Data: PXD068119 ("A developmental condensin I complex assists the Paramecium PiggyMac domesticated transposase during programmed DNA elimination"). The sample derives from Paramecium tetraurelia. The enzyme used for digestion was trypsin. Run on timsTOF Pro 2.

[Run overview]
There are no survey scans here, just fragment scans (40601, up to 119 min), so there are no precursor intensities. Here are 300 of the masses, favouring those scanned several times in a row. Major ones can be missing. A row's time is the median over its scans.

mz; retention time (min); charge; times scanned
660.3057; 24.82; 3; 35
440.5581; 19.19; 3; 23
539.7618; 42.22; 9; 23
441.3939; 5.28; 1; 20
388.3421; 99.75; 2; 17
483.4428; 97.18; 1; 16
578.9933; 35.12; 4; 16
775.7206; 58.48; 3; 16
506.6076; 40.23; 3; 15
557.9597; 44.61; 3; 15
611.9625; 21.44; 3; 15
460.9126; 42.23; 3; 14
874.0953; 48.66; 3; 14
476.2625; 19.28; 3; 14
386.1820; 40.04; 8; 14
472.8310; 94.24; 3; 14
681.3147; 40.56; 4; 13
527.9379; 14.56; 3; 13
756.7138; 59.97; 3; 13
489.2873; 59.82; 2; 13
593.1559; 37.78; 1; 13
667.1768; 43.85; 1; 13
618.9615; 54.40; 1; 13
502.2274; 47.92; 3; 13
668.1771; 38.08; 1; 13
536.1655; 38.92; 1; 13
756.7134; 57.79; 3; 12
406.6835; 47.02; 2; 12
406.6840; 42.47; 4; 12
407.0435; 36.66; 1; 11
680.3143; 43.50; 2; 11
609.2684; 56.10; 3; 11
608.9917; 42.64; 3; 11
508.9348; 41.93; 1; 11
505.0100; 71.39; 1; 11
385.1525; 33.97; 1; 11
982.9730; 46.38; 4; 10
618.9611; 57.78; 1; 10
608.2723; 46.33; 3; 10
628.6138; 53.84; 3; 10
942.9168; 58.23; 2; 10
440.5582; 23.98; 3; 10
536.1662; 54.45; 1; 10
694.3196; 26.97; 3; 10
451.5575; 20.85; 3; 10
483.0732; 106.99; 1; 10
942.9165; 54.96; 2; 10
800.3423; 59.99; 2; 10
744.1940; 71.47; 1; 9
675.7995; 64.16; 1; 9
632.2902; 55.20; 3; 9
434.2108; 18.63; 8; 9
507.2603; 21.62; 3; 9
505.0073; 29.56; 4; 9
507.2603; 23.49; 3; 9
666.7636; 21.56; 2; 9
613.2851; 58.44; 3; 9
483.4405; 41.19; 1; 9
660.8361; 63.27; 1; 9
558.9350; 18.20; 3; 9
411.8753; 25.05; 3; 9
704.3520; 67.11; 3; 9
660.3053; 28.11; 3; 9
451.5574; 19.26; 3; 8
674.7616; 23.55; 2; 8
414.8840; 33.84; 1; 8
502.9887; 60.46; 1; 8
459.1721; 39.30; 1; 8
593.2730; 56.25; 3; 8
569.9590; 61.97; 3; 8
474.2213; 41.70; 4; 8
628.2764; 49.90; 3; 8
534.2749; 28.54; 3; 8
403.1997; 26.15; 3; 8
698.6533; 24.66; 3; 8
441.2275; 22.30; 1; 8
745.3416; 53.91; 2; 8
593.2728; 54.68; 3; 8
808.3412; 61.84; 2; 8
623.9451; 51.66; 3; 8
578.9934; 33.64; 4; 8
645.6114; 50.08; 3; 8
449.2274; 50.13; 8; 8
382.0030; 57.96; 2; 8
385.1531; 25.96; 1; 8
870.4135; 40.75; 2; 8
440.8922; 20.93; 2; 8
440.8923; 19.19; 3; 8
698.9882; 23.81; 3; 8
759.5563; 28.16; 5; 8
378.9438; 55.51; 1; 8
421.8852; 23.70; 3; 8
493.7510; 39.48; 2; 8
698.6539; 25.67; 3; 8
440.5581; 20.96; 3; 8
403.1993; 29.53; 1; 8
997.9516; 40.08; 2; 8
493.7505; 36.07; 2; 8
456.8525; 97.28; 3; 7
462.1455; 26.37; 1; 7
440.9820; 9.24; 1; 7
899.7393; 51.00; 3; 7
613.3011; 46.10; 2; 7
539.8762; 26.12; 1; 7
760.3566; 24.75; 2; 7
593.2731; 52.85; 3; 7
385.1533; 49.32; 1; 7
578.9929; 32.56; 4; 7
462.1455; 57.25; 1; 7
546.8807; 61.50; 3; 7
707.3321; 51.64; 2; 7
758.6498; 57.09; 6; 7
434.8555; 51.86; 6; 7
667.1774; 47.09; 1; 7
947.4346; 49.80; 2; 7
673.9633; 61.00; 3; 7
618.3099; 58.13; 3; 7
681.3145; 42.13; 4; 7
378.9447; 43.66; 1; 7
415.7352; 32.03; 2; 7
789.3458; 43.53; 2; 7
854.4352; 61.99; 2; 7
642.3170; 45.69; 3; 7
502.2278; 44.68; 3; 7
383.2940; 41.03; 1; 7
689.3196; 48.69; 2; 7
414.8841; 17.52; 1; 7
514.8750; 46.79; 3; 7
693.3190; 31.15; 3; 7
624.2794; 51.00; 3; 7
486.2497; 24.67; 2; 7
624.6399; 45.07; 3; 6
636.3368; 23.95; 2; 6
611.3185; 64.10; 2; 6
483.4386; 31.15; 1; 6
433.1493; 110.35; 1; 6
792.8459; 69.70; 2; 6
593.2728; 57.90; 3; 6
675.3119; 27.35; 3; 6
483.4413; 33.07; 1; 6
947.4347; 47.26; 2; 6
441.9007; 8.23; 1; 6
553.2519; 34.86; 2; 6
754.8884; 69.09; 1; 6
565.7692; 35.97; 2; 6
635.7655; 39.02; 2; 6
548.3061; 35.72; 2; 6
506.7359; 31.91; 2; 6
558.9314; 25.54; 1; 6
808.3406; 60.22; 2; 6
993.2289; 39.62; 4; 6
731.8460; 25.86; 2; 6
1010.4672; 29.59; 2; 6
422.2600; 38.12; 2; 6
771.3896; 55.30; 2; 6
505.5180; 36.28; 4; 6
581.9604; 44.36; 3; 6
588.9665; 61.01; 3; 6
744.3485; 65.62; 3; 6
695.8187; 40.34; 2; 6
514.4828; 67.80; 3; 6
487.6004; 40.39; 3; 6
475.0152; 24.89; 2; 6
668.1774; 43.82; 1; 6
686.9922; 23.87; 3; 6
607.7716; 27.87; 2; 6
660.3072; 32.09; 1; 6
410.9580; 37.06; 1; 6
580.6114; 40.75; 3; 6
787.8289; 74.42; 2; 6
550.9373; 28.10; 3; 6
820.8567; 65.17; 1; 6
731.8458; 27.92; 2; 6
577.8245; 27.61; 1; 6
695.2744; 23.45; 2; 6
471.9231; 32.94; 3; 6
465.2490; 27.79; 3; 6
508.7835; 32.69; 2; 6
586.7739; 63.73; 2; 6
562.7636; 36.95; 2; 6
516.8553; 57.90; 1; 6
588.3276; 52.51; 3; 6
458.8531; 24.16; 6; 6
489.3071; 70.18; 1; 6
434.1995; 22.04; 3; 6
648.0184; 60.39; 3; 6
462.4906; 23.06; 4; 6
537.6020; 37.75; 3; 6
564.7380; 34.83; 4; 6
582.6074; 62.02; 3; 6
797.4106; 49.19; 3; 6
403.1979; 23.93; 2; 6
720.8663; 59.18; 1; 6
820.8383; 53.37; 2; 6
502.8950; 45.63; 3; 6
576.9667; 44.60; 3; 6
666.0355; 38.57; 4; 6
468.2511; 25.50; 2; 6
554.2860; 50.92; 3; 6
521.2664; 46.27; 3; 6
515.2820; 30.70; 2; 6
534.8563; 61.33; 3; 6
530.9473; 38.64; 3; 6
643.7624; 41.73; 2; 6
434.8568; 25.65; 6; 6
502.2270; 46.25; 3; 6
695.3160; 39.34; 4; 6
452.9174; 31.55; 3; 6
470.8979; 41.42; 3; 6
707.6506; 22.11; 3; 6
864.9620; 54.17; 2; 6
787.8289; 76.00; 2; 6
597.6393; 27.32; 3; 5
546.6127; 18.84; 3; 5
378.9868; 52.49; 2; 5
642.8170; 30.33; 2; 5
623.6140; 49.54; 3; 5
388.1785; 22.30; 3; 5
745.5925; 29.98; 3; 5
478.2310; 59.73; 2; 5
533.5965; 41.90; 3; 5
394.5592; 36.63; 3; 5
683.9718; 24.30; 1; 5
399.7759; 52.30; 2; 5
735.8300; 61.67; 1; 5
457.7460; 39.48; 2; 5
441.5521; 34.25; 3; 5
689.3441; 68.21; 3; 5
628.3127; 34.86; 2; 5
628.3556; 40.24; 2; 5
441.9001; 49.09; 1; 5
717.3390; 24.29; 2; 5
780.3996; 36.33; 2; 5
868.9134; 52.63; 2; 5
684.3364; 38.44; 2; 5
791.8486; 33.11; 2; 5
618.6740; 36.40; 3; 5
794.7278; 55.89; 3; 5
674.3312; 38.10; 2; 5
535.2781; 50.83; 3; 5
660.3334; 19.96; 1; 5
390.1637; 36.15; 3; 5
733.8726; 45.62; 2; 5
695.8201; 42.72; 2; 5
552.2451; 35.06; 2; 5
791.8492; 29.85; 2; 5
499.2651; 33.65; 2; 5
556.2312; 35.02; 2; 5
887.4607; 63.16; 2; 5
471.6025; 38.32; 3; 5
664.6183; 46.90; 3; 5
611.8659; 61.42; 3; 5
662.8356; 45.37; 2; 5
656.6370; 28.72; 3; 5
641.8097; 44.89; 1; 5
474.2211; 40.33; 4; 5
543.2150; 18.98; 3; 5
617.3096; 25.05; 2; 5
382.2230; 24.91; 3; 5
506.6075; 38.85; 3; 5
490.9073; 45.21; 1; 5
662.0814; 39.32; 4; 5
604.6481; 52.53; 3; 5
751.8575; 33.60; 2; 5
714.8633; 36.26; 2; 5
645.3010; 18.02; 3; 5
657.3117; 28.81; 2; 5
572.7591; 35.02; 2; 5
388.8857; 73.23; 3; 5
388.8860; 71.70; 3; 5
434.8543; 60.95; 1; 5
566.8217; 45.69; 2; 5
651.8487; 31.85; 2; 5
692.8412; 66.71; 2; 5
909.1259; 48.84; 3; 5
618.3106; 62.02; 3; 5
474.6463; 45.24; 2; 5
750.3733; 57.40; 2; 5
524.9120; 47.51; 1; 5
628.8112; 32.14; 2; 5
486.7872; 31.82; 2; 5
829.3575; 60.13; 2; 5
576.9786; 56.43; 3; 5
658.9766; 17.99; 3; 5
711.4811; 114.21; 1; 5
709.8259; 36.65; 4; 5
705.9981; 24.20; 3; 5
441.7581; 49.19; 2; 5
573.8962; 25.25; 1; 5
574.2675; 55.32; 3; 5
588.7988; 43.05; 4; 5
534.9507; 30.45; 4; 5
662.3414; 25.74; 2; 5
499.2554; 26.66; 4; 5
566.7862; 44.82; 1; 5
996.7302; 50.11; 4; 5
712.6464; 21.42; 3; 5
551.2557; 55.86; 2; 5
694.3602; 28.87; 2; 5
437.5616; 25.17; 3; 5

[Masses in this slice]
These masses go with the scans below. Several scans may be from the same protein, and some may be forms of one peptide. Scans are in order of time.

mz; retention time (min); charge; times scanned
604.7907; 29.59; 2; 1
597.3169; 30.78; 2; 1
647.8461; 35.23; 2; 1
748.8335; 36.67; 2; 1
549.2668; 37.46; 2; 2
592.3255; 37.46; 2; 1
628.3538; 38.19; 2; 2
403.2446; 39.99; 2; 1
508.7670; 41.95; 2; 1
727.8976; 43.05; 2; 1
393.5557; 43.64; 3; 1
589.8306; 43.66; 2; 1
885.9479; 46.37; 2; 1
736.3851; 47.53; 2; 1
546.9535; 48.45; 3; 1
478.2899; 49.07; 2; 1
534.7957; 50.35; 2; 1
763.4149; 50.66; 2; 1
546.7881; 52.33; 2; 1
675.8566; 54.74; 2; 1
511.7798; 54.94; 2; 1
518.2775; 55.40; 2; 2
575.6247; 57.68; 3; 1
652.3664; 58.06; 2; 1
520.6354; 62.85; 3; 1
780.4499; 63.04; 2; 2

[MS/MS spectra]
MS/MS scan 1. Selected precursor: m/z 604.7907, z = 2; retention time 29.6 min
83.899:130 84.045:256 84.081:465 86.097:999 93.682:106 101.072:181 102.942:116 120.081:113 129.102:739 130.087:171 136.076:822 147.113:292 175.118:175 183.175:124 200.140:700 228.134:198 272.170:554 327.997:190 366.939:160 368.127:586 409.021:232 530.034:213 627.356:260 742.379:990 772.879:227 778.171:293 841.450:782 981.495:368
Possible identities:
1. YGM[+15.9949]VDNQLPR: confident, 99%
Protein: RNA polymerase subunit H/Rpb5 C-terminal domain-containing protein (GSPATT00029882001, A0BL34)
Peak labels:
83.899 130 n/a
84.045 256 immonium Q-NH3
84.081 465 n/a
86.097 999 immonium L/I
93.682 106 n/a
101.072 181 immonium Q
102.942 116 n/a
120.081 113 n/a
129.102 739 n/a
130.087 171 n/a
136.076 822 immonium Y
147.113 292 n/a
175.118 175 y1
183.175 124 n/a
200.140 700 n/a
228.134 198 n/a
272.170 554 y2
327.997 190 n/a
366.939 160 n/a
368.127 586 b3
409.021 232 n/a
530.034 213 n/a
627.356 260 y5
742.379 990 y6
772.879 227 n/a
778.171 293 n/a
841.450 782 y7
981.495 368 n/a

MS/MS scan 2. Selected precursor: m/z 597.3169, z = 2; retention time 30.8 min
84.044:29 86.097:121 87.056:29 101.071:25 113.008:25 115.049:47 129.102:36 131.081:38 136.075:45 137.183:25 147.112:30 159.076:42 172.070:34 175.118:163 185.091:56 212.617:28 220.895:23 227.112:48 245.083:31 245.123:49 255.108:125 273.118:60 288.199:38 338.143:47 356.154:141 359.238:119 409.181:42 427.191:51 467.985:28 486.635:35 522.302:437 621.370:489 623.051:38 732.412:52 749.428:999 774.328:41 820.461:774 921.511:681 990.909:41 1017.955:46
Possible identities:
1. GGGTTAQVYAIR: confident, 99%
Protein: 40S ribosomal protein S16 (GSPATT00002153001, A0DG58)
Peak labels:
84.044 29 immonium Q-NH3
86.097 121 immonium L/I
87.056 29 a2
101.071 25 immonium Q
113.008 25 n/a
115.049 47 b2
129.102 36 n/a
131.081 38 GT-CO internal
136.075 45 immonium Y
137.183 25 n/a
147.112 30 n/a
159.076 42 GT internal
172.070 34 b3
175.118 163 y1
185.091 56 n/a
212.617 28 n/a
220.895 23 n/a
227.112 48 n/a
245.083 31 n/a
245.123 49 a4
255.108 125 b4-H2O
273.118 60 b4
288.199 38 y2
338.143 47 n/a
356.154 141 b5-H2O
359.238 119 y3
409.181 42 n/a
427.191 51 b6-H2O
467.985 28 n/a
486.635 35 n/a
522.302 437 y4
621.370 489 y5
623.051 38 n/a
732.412 52 n/a
749.428 999 y6
774.328 41 n/a
820.461 774 y7
921.511 681 y8
990.909 41 n/a
1017.955 46 n/a

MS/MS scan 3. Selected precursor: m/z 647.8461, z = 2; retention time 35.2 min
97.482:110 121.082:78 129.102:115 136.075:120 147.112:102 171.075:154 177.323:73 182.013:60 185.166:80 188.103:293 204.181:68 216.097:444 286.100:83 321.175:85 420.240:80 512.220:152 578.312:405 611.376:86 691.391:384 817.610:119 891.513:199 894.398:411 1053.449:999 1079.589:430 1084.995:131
Possible identities:
1. NTSTSIIGTVSSK: confident, 99%
Protein: Sec16 Sec23-binding domain-containing protein (GSPATT00038907001, A0CRZ0)
Peak labels:
97.482 110 n/a
121.082 78 n/a
129.102 115 y1-H2O
136.075 120 n/a
147.112 102 y1
171.075 154 n/a
177.323 73 n/a
182.013 60 n/a
185.166 80 n/a
188.103 293 a2
204.181 68 n/a
216.097 444 b2
286.100 83 b3-NH3
321.175 85 y3
420.240 80 y4
512.220 152 n/a
578.312 405 y6
611.376 86 n/a
691.391 384 y7
817.610 119 n/a
891.513 199 y9
894.398 411 n/a
1053.449 999 n/a
1079.589 430 y11
1084.995 131 n/a

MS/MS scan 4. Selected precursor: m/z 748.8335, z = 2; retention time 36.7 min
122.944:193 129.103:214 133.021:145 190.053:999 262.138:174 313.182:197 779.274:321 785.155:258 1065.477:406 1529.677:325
Possible identities:
1. [+42.0106]-M[+15.9949]IEEEYRPEDK: fairly confident, 90%
Protein: RNA polymerase subunit H/Rpb5 C-terminal domain-containing protein (GSPATT00029882001, A0BL34)
Peak labels:
122.944 193 n/a
129.103 214 y1-H2O
133.021 145 n/a
190.053 999 b1
262.138 174 y2
313.182 197 n/a
779.274 321 n/a
785.155 258 n/a
1065.477 406 y8
1529.677 325 n/a

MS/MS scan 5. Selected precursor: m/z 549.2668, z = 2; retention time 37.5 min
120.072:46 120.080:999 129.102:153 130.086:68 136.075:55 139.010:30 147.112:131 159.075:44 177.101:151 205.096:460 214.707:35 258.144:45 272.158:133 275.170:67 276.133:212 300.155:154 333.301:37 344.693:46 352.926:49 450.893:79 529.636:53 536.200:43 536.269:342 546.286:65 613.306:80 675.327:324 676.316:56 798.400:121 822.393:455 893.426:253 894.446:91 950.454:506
Possible identities:
1. FGAFED[+57.0215]VQK: leaning, 70%
Protein: Large ribosomal subunit protein uL4 (GSPATT00023827001, Q3SEA6), if the peptide is right
Peak labels:
120.072 46 n/a
120.080 999 immonium F
129.102 153 y1-H2O
130.086 68 y1-NH3
136.075 55 n/a
139.010 30 n/a
147.112 131 y1
159.075 44 n/a
177.101 151 a2
205.096 460 b2
214.707 35 n/a
258.144 45 y2-NH3
272.158 133 n/a
275.170 67 y2
276.133 212 b3
300.155 154 n/a
333.301 37 n/a
344.693 46 n/a
352.926 49 n/a
450.893 79 n/a
529.636 53 n/a
536.200 43 n/a
536.269 342 n/a
546.286 65 y4
613.306 80 n/a
675.327 324 y5
676.316 56 n/a
798.400 121 n/a
822.393 455 y6
893.426 253 y7
894.446 91 n/a
950.454 506 y8

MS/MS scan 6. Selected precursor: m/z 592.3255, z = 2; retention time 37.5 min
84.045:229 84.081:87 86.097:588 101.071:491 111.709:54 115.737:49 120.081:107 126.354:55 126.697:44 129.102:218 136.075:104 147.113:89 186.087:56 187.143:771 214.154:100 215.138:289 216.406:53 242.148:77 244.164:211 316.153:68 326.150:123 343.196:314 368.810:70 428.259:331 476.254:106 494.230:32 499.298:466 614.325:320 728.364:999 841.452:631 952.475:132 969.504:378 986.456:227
Possible identities:
1. TLQINDAPVGR: confident, 99%
Protein: thioredoxin-dependent peroxiredoxin (GSPATT00026354001, A0EFE0)
Peak labels:
84.045 229 immonium Q-NH3
84.081 87 n/a
86.097 588 immonium L/I
101.071 491 immonium Q
111.709 54 n/a
115.737 49 n/a
120.081 107 n/a
126.354 55 n/a
126.697 44 n/a
129.102 218 n/a
136.075 104 n/a
147.113 89 n/a
186.087 56 n/a
187.143 771 a2
214.154 100 LQ-CO internal
215.138 289 b2
216.406 53 n/a
242.148 77 LQ internal
244.164 211 n/a
316.153 68 n/a
326.150 123 n/a
343.196 314 b3
368.810 70 n/a
428.259 331 y4
476.254 106 y9-H2O++
494.230 32 n/a
499.298 466 y5
614.325 320 y6
728.364 999 y7
841.452 631 y8
952.475 132 y9-NH3
969.504 378 y9
986.456 227 n/a

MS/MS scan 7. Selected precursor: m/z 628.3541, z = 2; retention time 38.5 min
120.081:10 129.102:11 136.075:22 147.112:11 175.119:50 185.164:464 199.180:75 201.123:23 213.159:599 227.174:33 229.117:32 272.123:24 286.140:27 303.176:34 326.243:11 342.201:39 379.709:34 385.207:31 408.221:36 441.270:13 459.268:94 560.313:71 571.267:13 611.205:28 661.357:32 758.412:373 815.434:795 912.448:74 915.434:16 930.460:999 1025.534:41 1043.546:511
Possible identities:
1. VLIDGPTTGVQR: confident, 99%
Protein: KOW domain-containing protein (GSPATT00017281001, A0DIQ7)
Peak labels:
120.081 10 n/a
129.102 11 n/a
136.075 22 n/a
147.112 11 n/a
175.119 50 y1
185.164 464 a2
199.180 75 LI-CO internal
201.123 23 ID-CO internal
213.159 599 b2
227.174 33 LI internal
229.117 32 ID internal
272.123 24 n/a
286.140 27 IDG internal
303.176 34 y2
326.243 11 b3
342.201 39 LID internal
379.709 34 y7++
385.207 31 n/a
408.221 36 y8++
441.270 13 b4
459.268 94 y4
560.313 71 y5
571.267 13 n/a
611.205 28 n/a
661.357 32 y6
758.412 373 y7
815.434 795 y8
912.448 74 y9-H2O
915.434 16 n/a
930.460 999 y9
1025.534 41 y10-H2O
1043.546 511 y10

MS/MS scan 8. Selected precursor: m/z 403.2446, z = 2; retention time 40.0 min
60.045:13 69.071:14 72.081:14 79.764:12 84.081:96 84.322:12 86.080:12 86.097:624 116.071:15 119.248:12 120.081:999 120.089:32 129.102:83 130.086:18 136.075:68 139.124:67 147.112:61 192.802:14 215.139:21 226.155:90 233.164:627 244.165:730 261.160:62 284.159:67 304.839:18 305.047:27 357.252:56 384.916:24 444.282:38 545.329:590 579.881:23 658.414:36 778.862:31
Possible identities:
1. FITSLPK: confident, 98%
Protein: Citrate synthase (GSPATT00003586001, A0E606)
Peak labels:
60.045 13 immonium S
69.071 14 n/a
72.081 14 n/a
79.764 12 n/a
84.081 96 immonium K-NH3
84.322 12 n/a
86.080 12 n/a
86.097 624 immonium L/I
116.071 15 n/a
119.248 12 n/a
120.081 999 immonium F
120.089 32 n/a
129.102 83 y1-H2O
130.086 18 y1-NH3
136.075 68 n/a
139.124 67 n/a
147.112 61 y1
192.802 14 n/a
215.139 21 IT internal
226.155 90 y2-H2O
233.164 627 a2
244.165 730 y2
261.160 62 b2
284.159 67 n/a
304.839 18 n/a
305.047 27 n/a
357.252 56 y3
384.916 24 n/a
444.282 38 y4
545.329 590 y5
579.881 23 n/a
658.414 36 y6
778.862 31 n/a

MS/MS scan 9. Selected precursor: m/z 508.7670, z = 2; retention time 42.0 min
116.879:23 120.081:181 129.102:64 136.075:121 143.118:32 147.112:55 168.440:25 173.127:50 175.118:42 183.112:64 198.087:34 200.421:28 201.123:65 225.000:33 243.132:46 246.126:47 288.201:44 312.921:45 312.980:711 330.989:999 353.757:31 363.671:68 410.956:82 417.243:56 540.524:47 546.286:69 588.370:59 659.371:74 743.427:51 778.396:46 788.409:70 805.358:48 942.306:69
Possible identities:
1. EVELEELR: fairly confident, 90%
Protein: a variant or close relative of Uncharacterized protein (GSPATT00005775001, A0BVG2)
Peak labels:
116.879 23 n/a
120.081 181 n/a
129.102 64 n/a
136.075 121 n/a
143.118 32 n/a
147.112 55 n/a
168.440 25 n/a
173.127 50 n/a
175.118 42 y1
183.112 64 n/a
198.087 34 n/a
200.421 28 n/a
201.123 65 a2
225.000 33 n/a
243.132 46 n/a
246.126 47 n/a
288.201 44 y2
312.921 45 n/a
312.980 711 n/a
330.989 999 n/a
353.757 31 n/a
363.671 68 n/a
410.956 82 n/a
417.243 56 y3
540.524 47 n/a
546.286 69 y4
588.370 59 n/a
659.371 74 y5
743.427 51 n/a
778.396 46 n/a
788.409 70 y6
805.358 48 n/a
942.306 69 n/a

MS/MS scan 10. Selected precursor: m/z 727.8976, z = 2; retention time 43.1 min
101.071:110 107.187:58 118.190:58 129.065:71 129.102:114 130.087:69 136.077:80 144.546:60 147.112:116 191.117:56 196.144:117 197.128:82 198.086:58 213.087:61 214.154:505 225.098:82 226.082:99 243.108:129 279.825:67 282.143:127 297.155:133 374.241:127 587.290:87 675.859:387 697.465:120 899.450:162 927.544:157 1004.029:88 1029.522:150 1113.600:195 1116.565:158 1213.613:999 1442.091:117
Possible identities:
1. QNVGETEPLIINK: confident, 99%
Protein: FACT complex subunit (GSPATT00028498001, A0BFZ6)
Peak labels:
101.071 110 a1
107.187 58 n/a
118.190 58 n/a
129.065 71 n/a
129.102 114 y1-H2O
130.087 69 y1-NH3
136.077 80 n/a
144.546 60 n/a
147.112 116 y1
191.117 56 n/a
196.144 117 n/a
197.128 82 n/a
198.086 58 n/a
213.087 61 n/a
214.154 505 n/a
225.098 82 b2-H2O
226.082 99 b2-NH3
243.108 129 b2
279.825 67 n/a
282.143 127 n/a
297.155 133 n/a
374.241 127 y3
587.290 87 n/a
675.859 387 n/a
697.465 120 y6
899.450 162 n/a
927.544 157 y8
1004.029 88 n/a
1029.522 150 n/a
1113.600 195 y10
1116.565 158 n/a
1213.613 999 n/a
1442.091 117 n/a

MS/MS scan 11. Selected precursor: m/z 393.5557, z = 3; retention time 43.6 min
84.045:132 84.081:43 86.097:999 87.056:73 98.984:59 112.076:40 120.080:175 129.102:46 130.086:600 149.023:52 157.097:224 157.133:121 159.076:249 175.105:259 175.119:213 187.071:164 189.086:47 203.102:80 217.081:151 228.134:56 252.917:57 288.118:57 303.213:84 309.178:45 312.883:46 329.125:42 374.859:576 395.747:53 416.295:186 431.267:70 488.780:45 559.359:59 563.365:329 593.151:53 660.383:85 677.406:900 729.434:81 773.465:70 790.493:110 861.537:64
Possible identities:
1. TTDALNFLKR: confident, 99%
Protein: Large ribosomal subunit protein uL4 (GSPATT00023827001, Q3SEA6)
Peak labels:
84.045 132 n/a
84.081 43 immonium K-NH3
86.097 999 immonium L/I
87.056 73 immonium N
98.984 59 n/a
112.076 40 n/a
120.080 175 immonium F
129.102 46 n/a
130.086 600 n/a
149.023 52 n/a
157.097 224 n/a
157.133 121 n/a
159.076 249 DA-CO internal
175.105 259 a2
175.119 213 y1
187.071 164 DA internal
189.086 47 TD-CO internal
203.102 80 b2
217.081 151 TD internal
228.134 56 LN internal
252.917 57 n/a
288.118 57 TDA internal
303.213 84 y2
309.178 45 n/a
312.883 46 n/a
329.125 42 n/a
374.859 576 n/a
395.747 53 y6++
416.295 186 y3
431.267 70 y7++
488.780 45 y8++
559.359 59 n/a
563.365 329 y4
593.151 53 n/a
660.383 85 y5-NH3
677.406 900 y5
729.434 81 n/a
773.465 70 y6-NH3
790.493 110 y6
861.537 64 n/a

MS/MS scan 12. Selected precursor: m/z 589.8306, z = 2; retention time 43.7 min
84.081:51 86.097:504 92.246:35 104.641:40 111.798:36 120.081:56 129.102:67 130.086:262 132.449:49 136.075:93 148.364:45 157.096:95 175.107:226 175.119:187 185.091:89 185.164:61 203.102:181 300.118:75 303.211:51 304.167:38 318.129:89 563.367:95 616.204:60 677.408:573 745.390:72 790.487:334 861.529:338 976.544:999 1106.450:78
The same neutral mass as scan 11, in a different charge state and at about the same time. The peaks in common include scan 11's b2, y1, y2, y4, y5 and y6.
Possible identities:
1. TTDALNFLKR: confident, 99%
Protein: Large ribosomal subunit protein uL4 (GSPATT00023827001, Q3SEA6)
Peak labels:
84.081 51 immonium K-NH3
86.097 504 immonium L/I
92.246 35 n/a
104.641 40 n/a
111.798 36 n/a
120.081 56 immonium F
129.102 67 n/a
130.086 262 n/a
132.449 49 n/a
136.075 93 n/a
148.364 45 n/a
157.096 95 n/a
175.107 226 a2
175.119 187 y1
185.091 89 b2-H2O
185.164 61 n/a
203.102 181 b2
300.118 75 b3-H2O
303.211 51 y2
304.167 38 n/a
318.129 89 b3
563.367 95 y4
616.204 60 n/a
677.408 573 y5
745.390 72 n/a
790.487 334 y6
861.529 338 y7
976.544 999 y8
1106.450 78 n/a

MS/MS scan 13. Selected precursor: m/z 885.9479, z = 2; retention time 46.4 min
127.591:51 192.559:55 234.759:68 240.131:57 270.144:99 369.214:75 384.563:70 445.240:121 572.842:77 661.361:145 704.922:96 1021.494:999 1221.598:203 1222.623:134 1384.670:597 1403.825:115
Possible identities:
1. VTSVYSISSADGQTSIR: fairly confident, 90%
Protein: Sec16 Sec23-binding domain-containing protein (GSPATT00038907001, A0CRZ0)
Peak labels:
127.591 51 n/a
192.559 55 n/a
234.759 68 n/a
240.131 57 n/a
270.144 99 b3-H2O
369.214 75 b4-H2O
384.563 70 n/a
445.240 121 n/a
572.842 77 n/a
661.361 145 y6
704.922 96 n/a
1021.494 999 y10
1221.598 203 y12
1222.623 134 n/a
1384.670 597 y13
1403.825 115 n/a

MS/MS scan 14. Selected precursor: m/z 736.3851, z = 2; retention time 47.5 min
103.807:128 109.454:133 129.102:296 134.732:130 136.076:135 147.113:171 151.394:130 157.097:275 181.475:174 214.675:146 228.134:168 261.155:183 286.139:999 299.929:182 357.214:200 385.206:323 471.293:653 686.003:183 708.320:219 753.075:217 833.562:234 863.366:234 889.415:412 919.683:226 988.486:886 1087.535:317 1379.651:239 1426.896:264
Possible identities:
1. VGEVVVDSTDPLNK: confident, 99%
Protein: Uncharacterized protein (GSPATT00025264001, A0EB63)
Peak labels:
103.807 128 n/a
109.454 133 n/a
129.102 296 a2
134.732 130 n/a
136.076 135 n/a
147.113 171 y1
151.394 130 n/a
157.097 275 b2
181.475 174 n/a
214.675 146 n/a
228.134 168 LN internal
261.155 183 y2
286.139 999 b3
299.929 182 n/a
357.214 200 y3-NH3
385.206 323 b4
471.293 653 y4
686.003 183 n/a
708.320 219 n/a
753.075 217 n/a
833.562 234 n/a
863.366 234 n/a
889.415 412 y8
919.683 226 n/a
988.486 886 y9
1087.535 317 n/a
1379.651 239 n/a
1426.896 264 n/a

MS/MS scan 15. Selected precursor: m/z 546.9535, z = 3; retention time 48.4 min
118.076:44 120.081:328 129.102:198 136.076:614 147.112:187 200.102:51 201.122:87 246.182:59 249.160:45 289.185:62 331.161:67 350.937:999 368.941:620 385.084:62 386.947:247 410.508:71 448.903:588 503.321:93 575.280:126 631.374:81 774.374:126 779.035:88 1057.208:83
Possible identities:
1. KSDPFAQYAQTIAAK: confident, 99%
Protein: KOW domain-containing protein (GSPATT00017281001, A0DIQ7)
Peak labels:
118.076 44 n/a
120.081 328 immonium F
129.102 198 y1-H2O
136.076 614 immonium Y
147.112 187 y1
200.102 51 n/a
201.122 87 y2-NH3
246.182 59 n/a
249.160 45 n/a
289.185 62 y3
331.161 67 b3
350.937 999 n/a
368.941 620 n/a
385.084 62 n/a
386.947 247 n/a
410.508 71 n/a
448.903 588 n/a
503.321 93 y5
575.280 126 b5
631.374 81 y6
774.374 126 b7
779.035 88 n/a
1057.208 83 n/a

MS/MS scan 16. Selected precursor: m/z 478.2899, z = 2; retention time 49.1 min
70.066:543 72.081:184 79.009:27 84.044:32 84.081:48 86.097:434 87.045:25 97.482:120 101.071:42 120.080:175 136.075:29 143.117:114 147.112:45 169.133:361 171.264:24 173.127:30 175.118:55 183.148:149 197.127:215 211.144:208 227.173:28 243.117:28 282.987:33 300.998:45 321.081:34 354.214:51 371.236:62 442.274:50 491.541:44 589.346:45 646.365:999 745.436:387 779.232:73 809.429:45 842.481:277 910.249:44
Possible identities:
1. LPVGFAPVR: confident, 99%
Protein: Uncharacterized protein (GSPATT00035142001, A0C4E5)
Peak labels:
70.066 543 immonium P
72.081 184 immonium V
79.009 27 n/a
84.044 32 n/a
84.081 48 n/a
86.097 434 immonium L/I
87.045 25 n/a
97.482 120 n/a
101.071 42 n/a
120.080 175 immonium F
136.075 29 n/a
143.117 114 n/a
147.112 45 n/a
169.133 361 PV-CO internal
171.264 24 n/a
173.127 30 n/a
175.118 55 y1
183.148 149 a2
197.127 215 PV internal
211.144 208 b2
227.173 28 n/a
243.117 28 n/a
282.987 33 n/a
300.998 45 n/a
321.081 34 n/a
354.214 51 y3-NH3
371.236 62 y3
442.274 50 y4
491.541 44 n/a
589.346 45 y5
646.365 999 y6
745.436 387 y7
779.232 73 n/a
809.429 45 n/a
842.481 277 y8
910.249 44 n/a

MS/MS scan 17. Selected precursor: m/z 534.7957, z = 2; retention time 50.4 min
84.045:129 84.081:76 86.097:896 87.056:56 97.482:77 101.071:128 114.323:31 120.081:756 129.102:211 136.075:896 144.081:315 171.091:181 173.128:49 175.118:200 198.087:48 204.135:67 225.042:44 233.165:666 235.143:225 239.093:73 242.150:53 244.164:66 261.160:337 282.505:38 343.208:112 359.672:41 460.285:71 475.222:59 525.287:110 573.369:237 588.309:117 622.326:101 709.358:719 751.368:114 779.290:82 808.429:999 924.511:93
Possible identities:
1. FLVSNGYLR: leaning, 75%
Protein: Uncharacterized protein (GSPATT00025264001, A0EB63), if the peptide is right
Peak labels:
84.045 129 n/a
84.081 76 n/a
86.097 896 immonium L/I
87.056 56 immonium N
97.482 77 n/a
101.071 128 n/a
114.323 31 n/a
120.081 756 immonium F
129.102 211 n/a
136.075 896 immonium Y
144.081 315 n/a
171.091 181 n/a
173.128 49 n/a
175.118 200 y1
198.087 48 n/a
204.135 67 n/a
225.042 44 n/a
233.165 666 a2
235.143 225 n/a
239.093 73 n/a
242.150 53 n/a
244.164 66 n/a
261.160 337 b2
282.505 38 n/a
343.208 112 n/a
359.672 41 n/a
460.285 71 n/a
475.222 59 n/a
525.287 110 n/a
573.369 237 n/a
588.309 117 n/a
622.326 101 y5
709.358 719 y6
751.368 114 n/a
779.290 82 n/a
808.429 999 y7
924.511 93 n/a

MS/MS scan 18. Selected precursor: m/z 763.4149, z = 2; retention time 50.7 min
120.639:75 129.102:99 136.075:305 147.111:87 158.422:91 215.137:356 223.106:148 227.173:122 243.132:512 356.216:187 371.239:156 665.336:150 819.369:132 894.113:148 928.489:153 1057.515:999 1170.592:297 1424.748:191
Possible identities:
1. EILIEESNVQPVR: fairly confident, 90%
Protein: Serine/threonine-protein phosphatase (GSPATT00016101001, A0DDZ2)
Peak labels:
120.639 75 n/a
129.102 99 n/a
136.075 305 n/a
147.111 87 n/a
158.422 91 n/a
215.137 356 a2
223.106 148 n/a
227.173 122 IL internal
243.132 512 b2
356.216 187 b3
371.239 156 y3
665.336 150 n/a
819.369 132 n/a
894.113 148 n/a
928.489 153 y8
1057.515 999 y9
1170.592 297 y10
1424.748 191 n/a

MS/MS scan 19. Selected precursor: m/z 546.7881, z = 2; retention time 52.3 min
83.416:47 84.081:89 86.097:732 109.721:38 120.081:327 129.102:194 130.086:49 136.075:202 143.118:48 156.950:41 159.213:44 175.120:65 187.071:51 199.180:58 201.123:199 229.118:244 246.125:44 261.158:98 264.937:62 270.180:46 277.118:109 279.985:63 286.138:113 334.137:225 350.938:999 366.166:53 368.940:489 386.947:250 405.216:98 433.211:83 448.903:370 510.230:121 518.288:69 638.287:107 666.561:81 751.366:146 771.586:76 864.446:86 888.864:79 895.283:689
Possible identities:
1. DLLLQYD[+57.0215]R: leaning, 75%
Protein: 40S ribosomal protein S16 (GSPATT00002153001, A0DG58), if the peptide is right
Peak labels:
83.416 47 n/a
84.081 89 n/a
86.097 732 immonium L/I
109.721 38 n/a
120.081 327 n/a
129.102 194 n/a
130.086 49 n/a
136.075 202 immonium Y
143.118 48 n/a
156.950 41 n/a
159.213 44 n/a
175.120 65 y1
187.071 51 n/a
199.180 58 n/a
201.123 199 a2
229.118 244 b2
246.125 44 n/a
261.158 98 n/a
264.937 62 n/a
270.180 46 n/a
277.118 109 n/a
279.985 63 n/a
286.138 113 n/a
334.137 225 n/a
350.938 999 n/a
366.166 53 n/a
368.940 489 n/a
386.947 250 n/a
405.216 98 n/a
433.211 83 n/a
448.903 370 n/a
510.230 121 y3
518.288 69 n/a
638.287 107 y4
666.561 81 n/a
751.366 146 y5
771.586 76 n/a
864.446 86 y6
888.864 79 n/a
895.283 689 n/a

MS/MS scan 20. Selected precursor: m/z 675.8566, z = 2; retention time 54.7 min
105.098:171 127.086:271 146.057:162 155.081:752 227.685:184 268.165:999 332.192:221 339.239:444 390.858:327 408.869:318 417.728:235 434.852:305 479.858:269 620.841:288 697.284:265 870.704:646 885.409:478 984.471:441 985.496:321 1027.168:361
Possible identities:
1. GPLVVYFNENAK: fairly confident, 90%
Protein: Large ribosomal subunit protein uL4 (GSPATT00023827001, Q3SEA6)
Peak labels:
105.098 171 n/a
127.086 271 a2
146.057 162 n/a
155.081 752 b2
227.685 184 n/a
268.165 999 b3
332.192 221 y3
339.239 444 n/a
390.858 327 n/a
408.869 318 n/a
417.728 235 n/a
434.852 305 n/a
479.858 269 n/a
620.841 288 n/a
697.284 265 n/a
870.704 646 n/a
885.409 478 y7
984.471 441 y8
985.496 321 n/a
1027.168 361 n/a

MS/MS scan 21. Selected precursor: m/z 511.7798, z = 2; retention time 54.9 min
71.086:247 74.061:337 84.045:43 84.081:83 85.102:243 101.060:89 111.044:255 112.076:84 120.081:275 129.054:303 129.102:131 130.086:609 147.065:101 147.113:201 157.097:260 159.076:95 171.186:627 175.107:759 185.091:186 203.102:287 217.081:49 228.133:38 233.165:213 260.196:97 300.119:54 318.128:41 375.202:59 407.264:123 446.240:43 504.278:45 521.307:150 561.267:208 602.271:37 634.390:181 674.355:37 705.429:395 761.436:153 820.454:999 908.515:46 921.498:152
Relative to scan 11, this peptide measures about 156.10 Da lighter. Shared peaks include scan 11's b2. Moved by the same mass: that scan's y2 to 147.113 (y1 here), y3 to 260.196 (y2 here), y4 to 407.264 (y3 here), y5 to 521.307 (y4 here), y6 to 634.390 (y5 here).
Possible identities:
1. TTDALNFLK: confident, 99%
Protein: Large ribosomal subunit protein uL4 (GSPATT00023827001, Q3SEA6)
Peak labels:
71.086 247 n/a
74.061 337 a1
84.045 43 n/a
84.081 83 immonium K-NH3
85.102 243 n/a
101.060 89 n/a
111.044 255 n/a
112.076 84 n/a
120.081 275 immonium F
129.054 303 n/a
129.102 131 y1-H2O
130.086 609 y1-NH3
147.065 101 n/a
147.113 201 y1
157.097 260 n/a
159.076 95 n/a
171.186 627 n/a
175.107 759 a2
185.091 186 b2-H2O
203.102 287 b2
217.081 49 TD internal
228.133 38 LN internal
233.165 213 n/a
260.196 97 y2
300.119 54 b3-H2O
318.128 41 b3
375.202 59 LNF internal
407.264 123 y3
446.240 43 ALNF internal
504.278 45 y4-NH3
521.307 150 y4
561.267 208 n/a
602.271 37 n/a
634.390 181 y5
674.355 37 n/a
705.429 395 y6
761.436 153 n/a
820.454 999 y7
908.515 46 n/a
921.498 152 y8

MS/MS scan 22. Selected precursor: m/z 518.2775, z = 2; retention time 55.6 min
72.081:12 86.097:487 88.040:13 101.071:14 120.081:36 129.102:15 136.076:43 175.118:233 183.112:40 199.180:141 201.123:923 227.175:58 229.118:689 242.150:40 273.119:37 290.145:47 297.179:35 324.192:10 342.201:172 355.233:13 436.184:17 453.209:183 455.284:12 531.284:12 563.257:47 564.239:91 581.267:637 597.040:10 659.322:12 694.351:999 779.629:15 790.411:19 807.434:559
Possible identities:
1. DLLLQYDR: confident, 99%
Protein: 40S ribosomal protein S16 (GSPATT00002153001, A0DG58)
Peak labels:
72.081 12 n/a
86.097 487 immonium L/I
88.040 13 a1
101.071 14 immonium Q
120.081 36 n/a
129.102 15 n/a
136.076 43 immonium Y
175.118 233 y1
183.112 40 n/a
199.180 141 LL-CO internal
201.123 923 a2
227.175 58 LL internal
229.118 689 b2
242.150 40 LQ internal
273.119 37 y2-NH3
290.145 47 y2
297.179 35 n/a
324.192 10 b3-H2O
342.201 172 b3
355.233 13 LLQ internal
436.184 17 y3-NH3
453.209 183 y3
455.284 12 b4
531.284 12 n/a
563.257 47 y4-H2O
564.239 91 y4-NH3
581.267 637 y4
597.040 10 n/a
659.322 12 n/a
694.351 999 y5
779.629 15 n/a
790.411 19 y6-NH3
807.434 559 y6

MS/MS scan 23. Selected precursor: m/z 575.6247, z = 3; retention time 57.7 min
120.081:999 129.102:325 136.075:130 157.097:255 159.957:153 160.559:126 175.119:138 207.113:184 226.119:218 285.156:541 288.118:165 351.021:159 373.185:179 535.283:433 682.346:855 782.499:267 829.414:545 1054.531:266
Possible identities:
1. GVQVSEAPQFFTTSAR: fairly confident, 90%
Protein: Cytochrome b-c1 complex subunit Rieske, mitochondrial (GSPATT00013163001, A0D3T1)
Peak labels:
120.081 999 immonium F
129.102 325 a2
136.075 130 n/a
157.097 255 b2
159.957 153 n/a
160.559 126 n/a
175.119 138 y1
207.113 184 n/a
226.119 218 PQ internal
285.156 541 b3
288.118 165 SEA internal
351.021 159 n/a
373.185 179 PQF internal
535.283 433 y5
682.346 855 y6
782.499 267 n/a
829.414 545 y7
1054.531 266 y9

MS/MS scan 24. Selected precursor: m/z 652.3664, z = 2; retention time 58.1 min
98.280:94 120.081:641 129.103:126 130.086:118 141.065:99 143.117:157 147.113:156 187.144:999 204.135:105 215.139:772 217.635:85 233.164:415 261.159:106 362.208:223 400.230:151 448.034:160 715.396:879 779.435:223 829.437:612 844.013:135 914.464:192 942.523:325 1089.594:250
Possible identities:
1. TLFINPTEIQK: confident, 99%
Protein: FACT complex subunit (GSPATT00028498001, A0BFZ6)
Peak labels:
98.280 94 n/a
120.081 641 immonium F
129.103 126 y1-H2O
130.086 118 y1-NH3
141.065 99 n/a
143.117 157 n/a
147.113 156 y1
187.144 999 a2
204.135 105 n/a
215.139 772 b2
217.635 85 n/a
233.164 415 LF-CO internal
261.159 106 LF internal
362.208 223 b3
400.230 151 n/a
448.034 160 n/a
715.396 879 y6
779.435 223 n/a
829.437 612 y7
844.013 135 n/a
914.464 192 n/a
942.523 325 y8
1089.594 250 y9

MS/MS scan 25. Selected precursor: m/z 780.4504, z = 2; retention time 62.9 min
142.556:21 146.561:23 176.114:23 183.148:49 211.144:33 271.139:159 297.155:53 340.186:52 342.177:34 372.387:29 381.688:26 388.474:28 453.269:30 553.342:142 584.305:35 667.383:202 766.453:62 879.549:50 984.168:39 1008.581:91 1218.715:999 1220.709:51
Possible identities:
1. VNGAPIELVNPAPLR: confident, 99%
Protein: 40S ribosomal protein S16 (GSPATT00002153001, A0DG58)
Peak labels:
142.556 21 n/a
146.561 23 n/a
176.114 23 n/a
183.148 49 PI-CO internal
211.144 33 PI internal
271.139 159 b3
297.155 53 n/a
340.186 52 PIE internal
342.177 34 b4
372.387 29 n/a
381.688 26 n/a
388.474 28 n/a
453.269 30 PIEL internal
553.342 142 y5
584.305 35 n/a
667.383 202 y6
766.453 62 y7
879.549 50 n/a
984.168 39 n/a
1008.581 91 y9
1218.715 999 y11
1220.709 51 n/a

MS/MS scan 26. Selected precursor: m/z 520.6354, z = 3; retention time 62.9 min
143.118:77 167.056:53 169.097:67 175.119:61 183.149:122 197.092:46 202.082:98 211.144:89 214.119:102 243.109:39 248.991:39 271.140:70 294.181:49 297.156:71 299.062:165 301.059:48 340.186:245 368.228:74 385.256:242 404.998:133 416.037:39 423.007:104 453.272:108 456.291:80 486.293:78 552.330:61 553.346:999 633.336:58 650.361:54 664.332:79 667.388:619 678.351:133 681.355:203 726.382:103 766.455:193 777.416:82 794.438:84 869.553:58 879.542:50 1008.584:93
Same neutral mass as scan 25, at another charge and at about the same time. The peaks in common include scan 25's b3, y5, y6, y7 and y9.
Possible identities:
1. VNGAPIELVNPAPLR: confident, 99%
Protein: 40S ribosomal protein S16 (GSPATT00002153001, A0DG58)
Peak labels:
143.118 77 n/a
167.056 53 n/a
169.097 67 AP internal
175.119 61 y1
183.149 122 PI-CO internal
197.092 46 b2-NH3
202.082 98 n/a
211.144 89 PI internal
214.119 102 b2
243.109 39 NGA internal
248.991 39 n/a
271.140 70 b3
294.181 49 n/a
297.156 71 n/a
299.062 165 n/a
301.059 48 n/a
340.186 245 PIE internal
368.228 74 y3-NH3
385.256 242 y3
404.998 133 n/a
416.037 39 n/a
423.007 104 n/a
453.272 108 PIEL internal
456.291 80 y4
486.293 78 n/a
552.330 61 y10-H2O++
553.346 999 y5
633.336 58 n/a
650.361 54 y6-NH3
664.332 79 b7-NH3
667.388 619 y6
678.351 133 n/a
681.355 203 b7
726.382 103 n/a
766.455 193 y7
777.416 82 b8-NH3
794.438 84 b8
869.553 58 n/a
879.542 50 y8
1008.584 93 y9

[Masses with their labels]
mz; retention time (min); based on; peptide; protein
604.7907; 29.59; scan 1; YGM[+15.9949]VDNQLPR; RNA polymerase subunit H/Rpb5 C-terminal domain-containing protein (A0BL34)
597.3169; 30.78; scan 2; GGGTTAQVYAIR; 40S ribosomal protein S16 (A0DG58)
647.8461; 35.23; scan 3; NTSTSIIGTVSSK; Sec16 Sec23-binding domain-containing protein (A0CRZ0)
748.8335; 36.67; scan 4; [+42.0106]-M[+15.9949]IEEEYRPEDK; RNA polymerase subunit H/Rpb5 C-terminal domain-containing protein (A0BL34)
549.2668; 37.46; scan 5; FGAFED[+57.0215]VQK (uncertain); Large ribosomal subunit protein uL4 (Q3SEA6), if the peptide is right
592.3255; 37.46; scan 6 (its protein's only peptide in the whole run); TLQINDAPVGR; thioredoxin-dependent peroxiredoxin (A0EFE0) (rests on one peptide)
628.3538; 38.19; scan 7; VLIDGPTTGVQR; KOW domain-containing protein (A0DIQ7)
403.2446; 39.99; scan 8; FITSLPK; Citrate synthase (A0E606)
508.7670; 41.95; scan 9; EVELEELR; a variant or close relative of Uncharacterized protein (A0BVG2)
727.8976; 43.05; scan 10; QNVGETEPLIINK; FACT complex subunit (A0BFZ6)
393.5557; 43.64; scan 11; TTDALNFLKR; Large ribosomal subunit protein uL4 (Q3SEA6)
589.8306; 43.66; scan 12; TTDALNFLKR; Large ribosomal subunit protein uL4 (Q3SEA6)
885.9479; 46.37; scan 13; VTSVYSISSADGQTSIR; Sec16 Sec23-binding domain-containing protein (A0CRZ0)
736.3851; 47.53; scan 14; VGEVVVDSTDPLNK; Uncharacterized protein (A0EB63)
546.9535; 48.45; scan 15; KSDPFAQYAQTIAAK; KOW domain-containing protein (A0DIQ7)
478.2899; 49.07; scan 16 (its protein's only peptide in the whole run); LPVGFAPVR; Uncharacterized protein (A0C4E5) (rests on one peptide)
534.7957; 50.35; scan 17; FLVSNGYLR (uncertain); Uncharacterized protein (A0EB63), if the peptide is right
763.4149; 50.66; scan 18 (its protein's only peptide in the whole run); EILIEESNVQPVR; Serine/threonine-protein phosphatase (A0DDZ2) (rests on one peptide)
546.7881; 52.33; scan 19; DLLLQYD[+57.0215]R (uncertain); 40S ribosomal protein S16 (A0DG58), if the peptide is right
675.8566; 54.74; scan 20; GPLVVYFNENAK; Large ribosomal subunit protein uL4 (Q3SEA6)
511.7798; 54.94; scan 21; TTDALNFLK; Large ribosomal subunit protein uL4 (Q3SEA6)
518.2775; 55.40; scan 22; DLLLQYDR; 40S ribosomal protein S16 (A0DG58)
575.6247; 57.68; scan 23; GVQVSEAPQFFTTSAR; Cytochrome b-c1 complex subunit Rieske, mitochondrial (A0D3T1)
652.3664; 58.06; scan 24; TLFINPTEIQK; FACT complex subunit (A0BFZ6)
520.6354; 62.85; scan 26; VNGAPIELVNPAPLR; 40S ribosomal protein S16 (A0DG58)
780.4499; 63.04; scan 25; VNGAPIELVNPAPLR; 40S ribosomal protein S16 (A0DG58)

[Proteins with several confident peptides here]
- Scans 1 and 4: 2 peptides of RNA polymerase subunit H/Rpb5 C-terminal domain-containing protein (GSPATT00029882001, A0BL34). These scans cover residues 1-11 and 177-186 of its 224 residues.
- Scans 2, 22, 25 and 26: 3 peptides of 40S ribosomal protein S16 (GSPATT00002153001, A0DG58). These scans cover residues 35-49, 75-86 and 111-118 of its 147 residues. Scan 19 may belong here too.
- Scans 3 and 13: 2 peptides of Sec16 Sec23-binding domain-containing protein (GSPATT00038907001, A0CRZ0). These scans cover residues 46-58 and 317-333 of its 988 residues.
- Scans 7 and 15: 2 peptides of KOW domain-containing protein (GSPATT00017281001, A0DIQ7). These scans cover residues 222-233 and 260-274 of its 330 residues.
- Scans 10 and 24: 2 peptides of FACT complex subunit (GSPATT00028498001, A0BFZ6). These scans cover residues 271-281 and 601-613 of its 1014 residues.
- Scans 11, 12, 20 and 21: 3 peptides of Large ribosomal subunit protein uL4 (GSPATT00023827001, Q3SEA6). These scans cover residues 165-174 and 207-218 of its 406 residues. Scan 5 may belong here too.